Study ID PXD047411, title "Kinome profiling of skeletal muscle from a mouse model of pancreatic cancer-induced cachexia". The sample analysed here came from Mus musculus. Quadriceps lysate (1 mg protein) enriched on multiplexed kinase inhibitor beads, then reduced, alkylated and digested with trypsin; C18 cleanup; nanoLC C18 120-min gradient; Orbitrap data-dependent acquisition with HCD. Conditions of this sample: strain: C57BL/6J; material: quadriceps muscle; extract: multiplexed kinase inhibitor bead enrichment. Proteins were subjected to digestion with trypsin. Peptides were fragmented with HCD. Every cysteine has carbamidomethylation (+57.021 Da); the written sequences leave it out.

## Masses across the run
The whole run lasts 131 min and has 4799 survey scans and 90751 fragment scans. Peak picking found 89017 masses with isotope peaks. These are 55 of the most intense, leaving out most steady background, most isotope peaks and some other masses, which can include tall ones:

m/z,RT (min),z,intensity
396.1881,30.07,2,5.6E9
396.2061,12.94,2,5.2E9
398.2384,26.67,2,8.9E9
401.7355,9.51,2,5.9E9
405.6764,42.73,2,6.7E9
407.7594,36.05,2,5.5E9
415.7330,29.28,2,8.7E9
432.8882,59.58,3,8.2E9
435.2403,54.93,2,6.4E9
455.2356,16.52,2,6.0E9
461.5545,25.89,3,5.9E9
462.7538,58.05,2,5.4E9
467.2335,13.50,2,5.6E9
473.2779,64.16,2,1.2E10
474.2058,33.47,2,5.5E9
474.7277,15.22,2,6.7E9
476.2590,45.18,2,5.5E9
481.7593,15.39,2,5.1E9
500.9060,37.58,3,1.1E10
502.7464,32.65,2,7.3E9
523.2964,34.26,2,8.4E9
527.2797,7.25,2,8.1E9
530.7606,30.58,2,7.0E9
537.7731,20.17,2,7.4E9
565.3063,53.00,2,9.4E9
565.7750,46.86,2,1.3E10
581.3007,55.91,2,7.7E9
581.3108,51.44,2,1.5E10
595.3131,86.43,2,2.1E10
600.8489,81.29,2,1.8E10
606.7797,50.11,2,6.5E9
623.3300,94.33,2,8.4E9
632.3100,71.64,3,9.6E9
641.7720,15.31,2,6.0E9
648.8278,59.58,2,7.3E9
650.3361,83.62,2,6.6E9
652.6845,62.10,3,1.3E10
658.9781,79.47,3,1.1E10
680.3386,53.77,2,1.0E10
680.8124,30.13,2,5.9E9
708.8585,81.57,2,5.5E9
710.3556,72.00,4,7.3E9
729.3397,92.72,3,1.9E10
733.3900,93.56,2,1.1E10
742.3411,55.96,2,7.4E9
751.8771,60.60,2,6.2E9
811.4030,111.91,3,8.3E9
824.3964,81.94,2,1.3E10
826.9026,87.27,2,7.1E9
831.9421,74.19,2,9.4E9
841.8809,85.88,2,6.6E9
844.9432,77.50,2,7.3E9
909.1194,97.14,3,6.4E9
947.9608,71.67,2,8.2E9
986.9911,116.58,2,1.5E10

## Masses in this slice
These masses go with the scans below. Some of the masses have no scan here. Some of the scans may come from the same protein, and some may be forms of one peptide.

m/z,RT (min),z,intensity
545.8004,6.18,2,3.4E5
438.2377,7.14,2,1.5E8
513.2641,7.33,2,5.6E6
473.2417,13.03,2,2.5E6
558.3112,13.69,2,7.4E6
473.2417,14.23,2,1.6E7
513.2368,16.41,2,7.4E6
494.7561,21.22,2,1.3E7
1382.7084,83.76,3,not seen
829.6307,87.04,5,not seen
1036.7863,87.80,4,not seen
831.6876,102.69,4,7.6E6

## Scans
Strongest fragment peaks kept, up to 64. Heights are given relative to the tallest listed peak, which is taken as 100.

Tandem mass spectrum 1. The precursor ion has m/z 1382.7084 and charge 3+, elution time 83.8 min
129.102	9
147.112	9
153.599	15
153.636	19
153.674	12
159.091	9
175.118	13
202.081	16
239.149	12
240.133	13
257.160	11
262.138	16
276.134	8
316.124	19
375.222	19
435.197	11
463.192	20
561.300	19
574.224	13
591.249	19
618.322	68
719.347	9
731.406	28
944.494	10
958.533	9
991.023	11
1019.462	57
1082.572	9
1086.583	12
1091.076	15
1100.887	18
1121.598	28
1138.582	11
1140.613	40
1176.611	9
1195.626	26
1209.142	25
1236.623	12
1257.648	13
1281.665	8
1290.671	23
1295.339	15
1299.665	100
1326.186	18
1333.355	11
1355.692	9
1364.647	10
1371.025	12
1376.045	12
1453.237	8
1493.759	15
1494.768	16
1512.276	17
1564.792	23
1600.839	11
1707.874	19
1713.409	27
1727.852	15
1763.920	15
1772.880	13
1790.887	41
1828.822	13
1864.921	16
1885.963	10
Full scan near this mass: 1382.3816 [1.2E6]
Peaks accounted for:
y1: 147.112
y2: 262.138
y3: 375.222
y4: 561.300
y5: 618.322
y6: 731.406
y8: 958.533
y9: 1121.598
y10: 1236.623
y13: 1493.759
y14: 1564.792
y15: 1727.852
y16: 1864.921
y29++: 1600.839
y31++: 1713.409
b2: 202.081
b3: 316.124
b4: 463.192
b5: 591.249
b6: 719.347
b8: 944.494
b18++: 991.023
b20++: 1091.076
b21++: 1140.613
b22++: 1209.142
b23++: 1290.671
b24++: 1326.186
b28++: 1512.276
b32++: 1763.920
y1-H2O: 129.102
b5-NH3: 574.224
b23-H2O++: 1281.665
a4: 435.197
p-H2O+++: 1376.045
internal QK: 257.160
internal FQ: 276.134
imm. W: 159.091
y13 iso1: 1494.768
First choice: SNNFQKPKPAKGKAEAHFSLVHYAGTVDYNIIGWLDK at M+2
Confidence in the match: 0.99
Could also be: none

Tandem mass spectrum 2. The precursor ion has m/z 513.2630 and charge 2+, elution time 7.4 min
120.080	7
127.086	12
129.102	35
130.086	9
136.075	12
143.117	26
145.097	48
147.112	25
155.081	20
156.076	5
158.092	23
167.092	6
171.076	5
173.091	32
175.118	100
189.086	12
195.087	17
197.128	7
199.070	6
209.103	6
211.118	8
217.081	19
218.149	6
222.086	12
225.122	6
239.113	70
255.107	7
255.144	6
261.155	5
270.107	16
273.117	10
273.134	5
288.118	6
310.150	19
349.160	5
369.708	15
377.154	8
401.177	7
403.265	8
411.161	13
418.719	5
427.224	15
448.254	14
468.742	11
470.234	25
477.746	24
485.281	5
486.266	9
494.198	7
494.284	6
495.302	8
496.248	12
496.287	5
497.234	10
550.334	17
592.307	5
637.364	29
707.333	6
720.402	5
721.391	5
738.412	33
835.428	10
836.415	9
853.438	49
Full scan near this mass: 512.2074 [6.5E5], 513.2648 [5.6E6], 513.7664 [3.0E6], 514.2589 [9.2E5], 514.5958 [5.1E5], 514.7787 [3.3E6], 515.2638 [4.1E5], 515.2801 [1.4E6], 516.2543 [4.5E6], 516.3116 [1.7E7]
Peaks accounted for:
y1: 147.112
y2: 261.155
y3: 403.265
y4: 550.334
y5: 637.364
y6: 738.412
y6++: 369.708
y7: 853.438
y7++: 427.224
y8++: 477.746
b2: 173.091
b3: 288.118
y1-H2O: 129.102
y1-NH3: 130.086
y6-H2O: 720.402
y6-NH3: 721.391
y7-H2O: 835.428
y7-NH3: 836.415
y8-H2O++: 468.742
b2-H2O: 155.081
b3-H2O: 270.107
a2: 145.097
internal TS-H2O: 171.076
internal TS: 189.086
internal TD-H2O: 199.070
internal TD: 217.081
imm. F: 120.080
First choice: ATDTSFK(+14.02)NK
Confidence in the match: 0.90
Could also be: none

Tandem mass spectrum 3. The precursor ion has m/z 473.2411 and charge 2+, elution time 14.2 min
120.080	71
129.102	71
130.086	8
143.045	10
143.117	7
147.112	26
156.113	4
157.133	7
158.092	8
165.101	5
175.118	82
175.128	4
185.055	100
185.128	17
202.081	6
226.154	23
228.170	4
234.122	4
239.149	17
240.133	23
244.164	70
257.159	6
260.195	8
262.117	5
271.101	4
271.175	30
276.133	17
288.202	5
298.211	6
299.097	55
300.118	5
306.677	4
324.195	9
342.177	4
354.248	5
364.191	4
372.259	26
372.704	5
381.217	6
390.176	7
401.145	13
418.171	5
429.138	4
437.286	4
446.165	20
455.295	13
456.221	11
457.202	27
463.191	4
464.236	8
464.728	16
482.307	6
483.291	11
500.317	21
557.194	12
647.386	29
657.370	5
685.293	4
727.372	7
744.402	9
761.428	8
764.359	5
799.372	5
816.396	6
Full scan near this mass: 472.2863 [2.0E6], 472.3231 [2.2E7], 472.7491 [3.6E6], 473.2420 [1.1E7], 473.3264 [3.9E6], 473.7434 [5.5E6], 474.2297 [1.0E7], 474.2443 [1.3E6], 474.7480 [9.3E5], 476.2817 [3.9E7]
Peaks accounted for:
y1: 147.112
y2: 244.164
y3: 372.259
y4: 500.317
y5: 647.386
y5++: 324.195
y6: 744.402
y6++: 372.704
b2: 202.081
b3: 299.097
b4: 446.165
b7: 799.372
y1-H2O: 129.102
y1-NH3: 130.086
y2-H2O: 226.154
y3-H2O: 354.248
y4-H2O: 482.307
y4-NH3: 483.291
y6-NH3: 727.372
y6-NH3++: 364.191
b2-NH3: 185.055
b4-NH3: 429.138
b5-NH3: 557.194
b6-NH3: 685.293
a3: 271.101
a4: 418.171
p-H2O++: 464.236
p-NH3++: 464.728
internal QK: 257.159
internal FQ: 276.133
imm. F: 120.080
First choice: SNN(-17.03)FQKPK
Confidence in the match: 0.40
Could also be: SN(-17.03)NFQKPK 0.35
The site of the modification is ambiguous.

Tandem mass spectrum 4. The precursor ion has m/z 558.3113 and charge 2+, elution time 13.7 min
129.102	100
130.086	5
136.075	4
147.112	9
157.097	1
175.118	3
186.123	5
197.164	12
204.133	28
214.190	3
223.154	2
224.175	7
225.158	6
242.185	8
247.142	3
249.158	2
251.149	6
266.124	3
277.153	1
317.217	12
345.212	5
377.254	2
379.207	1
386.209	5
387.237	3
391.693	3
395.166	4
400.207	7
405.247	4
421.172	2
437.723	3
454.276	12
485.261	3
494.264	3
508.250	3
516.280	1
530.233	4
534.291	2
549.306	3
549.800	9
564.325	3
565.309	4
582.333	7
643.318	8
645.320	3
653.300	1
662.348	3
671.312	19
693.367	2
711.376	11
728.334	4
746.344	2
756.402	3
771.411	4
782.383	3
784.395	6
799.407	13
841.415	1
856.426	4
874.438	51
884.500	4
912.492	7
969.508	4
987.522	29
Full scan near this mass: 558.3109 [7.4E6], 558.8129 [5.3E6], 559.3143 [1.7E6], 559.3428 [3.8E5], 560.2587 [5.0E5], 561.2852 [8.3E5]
Peaks accounted for:
y1: 147.112
y2: 204.133
y3: 317.217
y4: 454.276
y5: 582.333
y6: 711.376
y7: 874.438
y7++: 437.723
y8: 987.522
y8++: 494.264
b2: 242.185
b3: 405.247
b4: 534.291
b5: 662.348
b6: 799.407
b6++: 400.207
b7: 912.492
b8: 969.508
b8++: 485.261
y1-H2O: 129.102
y1-NH3: 130.086
y2-H2O: 186.123
y5-NH3: 565.309
y6-H2O: 693.367
y7-H2O: 856.426
b2-H2O: 224.175
b2-NH3: 225.158
b3-H2O: 387.237
b4-H2O: 516.280
b5-NH3: 645.320
b6-NH3: 782.383
b6-NH3++: 391.693
a2: 214.190
a3: 377.254
a6: 771.411
a7: 884.500
p-H2O++: 549.306
p-NH3++: 549.800
internal HL-CO: 223.154
internal LY-CO: 249.158
internal HL: 251.149
internal QH: 266.124
internal LY: 277.153
internal QHL: 379.207
internal EQH: 395.166
internal YEQ: 421.172
internal EQHL: 508.250
imm. Y: 136.075
First choice: KLYEQHLGK
Confidence in the match: 0.99
Could also be: none

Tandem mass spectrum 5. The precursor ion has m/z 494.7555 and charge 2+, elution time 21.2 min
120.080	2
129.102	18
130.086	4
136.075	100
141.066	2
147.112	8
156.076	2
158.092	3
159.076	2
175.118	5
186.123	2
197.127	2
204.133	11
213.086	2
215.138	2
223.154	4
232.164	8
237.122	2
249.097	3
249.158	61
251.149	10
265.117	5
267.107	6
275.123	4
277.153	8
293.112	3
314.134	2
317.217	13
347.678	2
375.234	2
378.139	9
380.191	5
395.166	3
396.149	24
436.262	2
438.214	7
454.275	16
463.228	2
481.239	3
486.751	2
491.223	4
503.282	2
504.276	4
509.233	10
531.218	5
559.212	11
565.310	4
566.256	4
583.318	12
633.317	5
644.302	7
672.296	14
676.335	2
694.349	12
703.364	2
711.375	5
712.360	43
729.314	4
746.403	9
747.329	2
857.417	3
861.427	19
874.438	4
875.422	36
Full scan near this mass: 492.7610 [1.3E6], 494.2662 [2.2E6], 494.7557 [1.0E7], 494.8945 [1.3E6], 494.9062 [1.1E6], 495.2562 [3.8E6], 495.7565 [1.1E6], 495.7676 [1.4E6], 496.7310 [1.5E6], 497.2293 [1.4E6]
Against scan 4, the neutral mass is about 127.11 Da lighter. Recurring here: that scan's y1, y2, y3 and y4. Moved by the same mass: scan 4's b6 to 672.296 (b5 here).
Peaks accounted for:
y1: 147.112
y2: 204.133
y3: 317.217
y4: 454.275
y5: 583.318
y6: 712.360
y7: 875.422
y7++: 438.214
b2: 277.153
b5: 672.296
y1-H2O: 129.102
y1-NH3: 130.086
y2-H2O: 186.123
y4-H2O: 436.262
y6-H2O: 694.349
y6-H2O++: 347.678
y7-H2O: 857.417
a2: 249.158
a5: 644.302
internal HL-CO: 223.154
internal HL: 251.149
internal YE-CO: 265.117
internal Q(+0.98)H: 267.107
internal YE: 293.112
internal EQ(+0.98)H-H2O: 378.139
internal Q(+0.98)HL: 380.191
internal EQ(+0.98)H: 396.149
internal EQ(+0.98)HL: 509.233
internal YEQ(+0.98)H: 559.212
imm. Y: 136.075
First choice: LYEQ(+0.98)HLGK
Confidence in the match: 0.99
Could also be: none

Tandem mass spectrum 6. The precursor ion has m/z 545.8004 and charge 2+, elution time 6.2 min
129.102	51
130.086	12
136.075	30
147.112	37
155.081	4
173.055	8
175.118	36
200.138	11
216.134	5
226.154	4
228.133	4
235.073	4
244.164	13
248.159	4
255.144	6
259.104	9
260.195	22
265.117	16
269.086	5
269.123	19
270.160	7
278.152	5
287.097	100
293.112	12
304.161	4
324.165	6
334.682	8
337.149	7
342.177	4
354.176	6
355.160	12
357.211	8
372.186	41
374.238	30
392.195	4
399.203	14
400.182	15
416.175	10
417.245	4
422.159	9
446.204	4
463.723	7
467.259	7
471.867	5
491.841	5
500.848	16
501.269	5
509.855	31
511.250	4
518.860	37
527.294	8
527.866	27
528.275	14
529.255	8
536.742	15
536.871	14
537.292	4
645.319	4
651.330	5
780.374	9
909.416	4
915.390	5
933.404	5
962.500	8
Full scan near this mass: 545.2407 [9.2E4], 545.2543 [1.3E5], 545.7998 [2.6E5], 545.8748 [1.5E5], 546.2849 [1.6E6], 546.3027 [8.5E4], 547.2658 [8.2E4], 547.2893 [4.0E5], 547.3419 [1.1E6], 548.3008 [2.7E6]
Peaks accounted for:
y1: 147.112
y2: 244.164
y8: 962.500
b2: 216.134
y1-H2O: 129.102
y1-NH3: 130.086
y2-H2O: 226.154
p-NH3++: 537.292
First choice: KSNNFQKPK
Confidence in the match: 0.55
Could also be: none

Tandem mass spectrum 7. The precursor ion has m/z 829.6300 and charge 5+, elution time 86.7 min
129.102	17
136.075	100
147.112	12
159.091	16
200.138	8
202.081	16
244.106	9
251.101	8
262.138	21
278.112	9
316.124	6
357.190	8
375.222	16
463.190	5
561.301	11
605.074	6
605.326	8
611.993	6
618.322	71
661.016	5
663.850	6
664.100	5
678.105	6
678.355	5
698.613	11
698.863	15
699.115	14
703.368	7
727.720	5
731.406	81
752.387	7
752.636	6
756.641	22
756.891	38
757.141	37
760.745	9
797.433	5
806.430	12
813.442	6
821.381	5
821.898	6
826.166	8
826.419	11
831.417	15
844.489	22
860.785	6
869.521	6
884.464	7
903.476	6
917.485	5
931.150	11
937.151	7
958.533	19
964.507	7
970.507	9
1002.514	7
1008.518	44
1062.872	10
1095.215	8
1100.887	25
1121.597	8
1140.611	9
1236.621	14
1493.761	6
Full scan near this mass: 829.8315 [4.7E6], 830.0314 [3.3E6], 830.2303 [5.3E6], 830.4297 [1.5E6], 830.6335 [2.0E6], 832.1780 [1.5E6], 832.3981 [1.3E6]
Peaks accounted for:
y1: 147.112
y2: 262.138
y3: 375.222
y4: 561.301
y5: 618.322
y6: 731.406
y7: 844.489
y8: 958.533
y9: 1121.597
y10: 1236.621
y13: 1493.761
b2: 202.081
b3: 316.124
b4: 463.190
b15++: 813.442
b17++: 917.485
b17+++: 611.993
b18+++: 661.016
b20+++: 727.720
b21++: 1140.611
b21+++: 760.745
b22+++: 806.430
b23+++: 860.785
b24+++: 884.464
b25+++: 903.476
b26+++: 937.151
b28+++: 1008.518
b29+++: 1062.872
b30+++: 1100.887
y1-H2O: 129.102
internal AK: 200.138
internal GW: 244.106
internal YN: 278.112
internal IGW: 357.190
imm. Y: 136.075
imm. W: 159.091
First choice: SNNFQKPKPAKGKAEAHFSLVHYAGTVDYNIIGWLDK
Confidence in the match: 0.99
Could also be: none

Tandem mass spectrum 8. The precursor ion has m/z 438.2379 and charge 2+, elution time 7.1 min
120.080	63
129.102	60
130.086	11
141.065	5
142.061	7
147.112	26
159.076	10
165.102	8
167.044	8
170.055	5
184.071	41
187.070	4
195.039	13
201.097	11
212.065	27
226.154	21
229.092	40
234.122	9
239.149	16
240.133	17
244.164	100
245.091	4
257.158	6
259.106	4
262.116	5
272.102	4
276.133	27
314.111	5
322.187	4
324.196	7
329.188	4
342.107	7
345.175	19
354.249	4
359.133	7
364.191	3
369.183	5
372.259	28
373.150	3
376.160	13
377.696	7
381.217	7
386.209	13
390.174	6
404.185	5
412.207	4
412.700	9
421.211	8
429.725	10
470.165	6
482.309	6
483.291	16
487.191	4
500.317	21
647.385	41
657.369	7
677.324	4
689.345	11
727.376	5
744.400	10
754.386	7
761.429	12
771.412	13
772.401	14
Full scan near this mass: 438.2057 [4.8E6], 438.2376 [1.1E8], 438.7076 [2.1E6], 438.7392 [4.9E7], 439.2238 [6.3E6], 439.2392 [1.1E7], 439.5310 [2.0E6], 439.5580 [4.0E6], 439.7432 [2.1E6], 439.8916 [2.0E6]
Peaks accounted for:
y1: 147.112
y2: 244.164
y3: 372.259
y4: 500.317
y5: 647.385
y5++: 324.196
y6: 761.429
y6++: 381.217
b2: 229.092
b3: 376.160
y1-H2O: 129.102
y1-NH3: 130.086
y2-H2O: 226.154
y3-H2O: 354.249
y4-H2O: 482.309
y4-NH3: 483.291
y6-NH3: 744.400
b2-NH3: 212.065
b3-NH3: 359.133
b4-NH3: 487.191
a2: 201.097
p-NH3++: 429.725
internal NF-CO: 234.122
internal QK: 257.158
internal NF: 262.116
internal FQ: 276.133
internal NFQ: 390.174
imm. F: 120.080
First choice: NNFQKPK
Confidence in the match: 0.99
Could also be: none

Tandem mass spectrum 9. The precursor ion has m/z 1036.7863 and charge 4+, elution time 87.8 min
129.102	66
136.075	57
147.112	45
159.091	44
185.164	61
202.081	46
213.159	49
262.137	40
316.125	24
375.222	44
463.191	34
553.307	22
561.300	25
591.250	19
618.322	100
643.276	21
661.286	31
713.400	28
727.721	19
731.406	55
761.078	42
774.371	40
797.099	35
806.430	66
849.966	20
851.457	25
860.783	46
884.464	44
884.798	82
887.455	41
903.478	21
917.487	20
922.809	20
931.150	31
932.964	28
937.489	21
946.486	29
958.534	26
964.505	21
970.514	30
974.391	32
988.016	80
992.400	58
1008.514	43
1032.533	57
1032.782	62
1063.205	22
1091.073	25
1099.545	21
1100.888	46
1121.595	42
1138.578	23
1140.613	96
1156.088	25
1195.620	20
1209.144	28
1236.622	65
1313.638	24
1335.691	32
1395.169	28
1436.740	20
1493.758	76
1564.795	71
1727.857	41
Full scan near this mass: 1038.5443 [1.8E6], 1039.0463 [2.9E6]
Same neutral mass as scan 7, in a different charge state. The peaks in common include scan 7's y3, y4, y5, y6, y8, y9, y10 and y13.
Peaks accounted for:
y1: 147.112
y2: 262.137
y3: 375.222
y4: 561.300
y5: 618.322
y6: 731.406
y8: 958.534
y9: 1121.595
y10: 1236.622
y11: 1335.691
y12: 1436.740
y13: 1493.758
y14: 1564.795
y15: 1727.857
y16++: 932.964
y20++: 1156.088
b2: 202.081
b3: 316.125
b4: 463.191
b5: 591.250
b13++: 713.400
b17++: 917.487
b20++: 1091.073
b20+++: 727.721
b21++: 1140.613
b22++: 1209.144
b22+++: 806.430
b23+++: 860.783
b24+++: 884.464
b25+++: 903.478
b28+++: 1008.514
b30+++: 1100.888
b31+++: 1138.578
y1-H2O: 129.102
p-NH3++++: 1032.533
internal LV-CO: 185.164
internal LV: 213.159
imm. Y: 136.075
imm. W: 159.091
b24+++ iso1: 884.798
p-NH3++++ iso1: 1032.782
First choice: SNNFQKPKPAKGKAEAHFSLVHYAGTVDYNIIGWLDK
Confidence in the match: 0.99
Could also be: none

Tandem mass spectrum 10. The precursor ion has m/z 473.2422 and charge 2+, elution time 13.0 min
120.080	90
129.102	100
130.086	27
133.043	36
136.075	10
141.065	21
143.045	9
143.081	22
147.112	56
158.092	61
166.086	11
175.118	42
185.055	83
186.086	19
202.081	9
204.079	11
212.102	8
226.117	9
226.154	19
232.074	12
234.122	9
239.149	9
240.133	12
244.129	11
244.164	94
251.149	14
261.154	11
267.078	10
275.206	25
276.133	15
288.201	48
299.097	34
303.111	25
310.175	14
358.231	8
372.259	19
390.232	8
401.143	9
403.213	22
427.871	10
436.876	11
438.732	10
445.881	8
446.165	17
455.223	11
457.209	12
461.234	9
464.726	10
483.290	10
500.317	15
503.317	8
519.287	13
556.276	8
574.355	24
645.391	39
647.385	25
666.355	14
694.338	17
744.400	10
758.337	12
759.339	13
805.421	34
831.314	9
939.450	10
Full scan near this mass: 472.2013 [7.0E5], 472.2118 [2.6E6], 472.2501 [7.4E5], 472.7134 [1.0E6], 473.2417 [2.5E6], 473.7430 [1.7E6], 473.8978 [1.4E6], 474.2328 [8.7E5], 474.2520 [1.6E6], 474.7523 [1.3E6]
Compared with scan 8, this peptide measures about 70.01 Da heavier. Recurring here: scan 8's y1, y2, y3, y4 and y5. Shifted by that mass: scan 8's b2 to 299.097 (b3 here), b3 to 446.165 (b4 here).
Peaks accounted for:
y1: 147.112
y2: 244.164
y3: 372.259
y4: 500.317
y5: 647.385
y6: 744.400
b2: 202.081
b3: 299.097
b4: 446.165
y1-H2O: 129.102
y1-NH3: 130.086
y2-H2O: 226.154
y4-NH3: 483.290
b2-NH3: 185.055
p-NH3++: 464.726
imm. F: 120.080
First choice: SNN(-17.03)FQKPK
Confidence in the match: 0.50
Could also be: SN(-17.03)NFQKPK 0.20
The site of the modification is ambiguous.

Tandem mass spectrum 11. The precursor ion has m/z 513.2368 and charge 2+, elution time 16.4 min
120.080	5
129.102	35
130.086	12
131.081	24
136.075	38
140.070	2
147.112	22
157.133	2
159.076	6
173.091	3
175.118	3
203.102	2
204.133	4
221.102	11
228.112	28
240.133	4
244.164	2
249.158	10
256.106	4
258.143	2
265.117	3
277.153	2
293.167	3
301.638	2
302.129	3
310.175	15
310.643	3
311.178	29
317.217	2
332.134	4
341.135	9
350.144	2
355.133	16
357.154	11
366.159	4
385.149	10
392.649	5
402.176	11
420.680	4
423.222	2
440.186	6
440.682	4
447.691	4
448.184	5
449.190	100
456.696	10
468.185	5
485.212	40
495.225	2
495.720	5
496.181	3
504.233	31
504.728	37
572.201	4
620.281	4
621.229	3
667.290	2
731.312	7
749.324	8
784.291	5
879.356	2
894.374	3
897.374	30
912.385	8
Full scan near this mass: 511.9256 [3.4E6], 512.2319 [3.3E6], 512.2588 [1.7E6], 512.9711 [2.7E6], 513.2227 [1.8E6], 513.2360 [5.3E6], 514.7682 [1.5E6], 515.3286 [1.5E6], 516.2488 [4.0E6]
Peaks accounted for: no ion series assigned
First choice: no reliable match

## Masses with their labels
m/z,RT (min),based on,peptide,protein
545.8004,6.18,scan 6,KSNNFQKPK (uncertain),"Myh4 (or a close relative), if the peptide is right"
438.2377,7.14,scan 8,NNFQKPK,Myh4 (or a close relative)
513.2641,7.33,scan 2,ATDTSFK(+14.02)NK,Myh4 (or a close relative)
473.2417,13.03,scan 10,SNN(-17.03)FQKPK (uncertain),"Myh4 (or a close relative), if the peptide is right"
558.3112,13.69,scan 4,KLYEQHLGK,Myh4 (or a close relative)
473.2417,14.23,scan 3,SNN(-17.03)FQKPK (only a guess),"Myh4 (or a close relative), if the peptide is right"
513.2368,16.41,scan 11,no label,-
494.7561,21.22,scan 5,LYEQ(+0.98)HLGK,Myh4 (or a close relative)
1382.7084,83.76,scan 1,SNNFQKPKPAKGKAEAHFSLVHYAGTVDYNIIGWLDK at M+2,Myh4
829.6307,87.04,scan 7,SNNFQKPKPAKGKAEAHFSLVHYAGTVDYNIIGWLDK,Myh4
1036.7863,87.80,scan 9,SNNFQKPKPAKGKAEAHFSLVHYAGTVDYNIIGWLDK,Myh4
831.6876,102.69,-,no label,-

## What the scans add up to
- Scans 1, 2, 4, 5, 7, 8 and 9: 5 peptides of Myosin-4 (Myh4, Q5SX39). These scans cover residues 546-599 of its 1939 residues. 4 of the peptides could also come from a close relative. Scans 3, 6 and 10 may belong here too.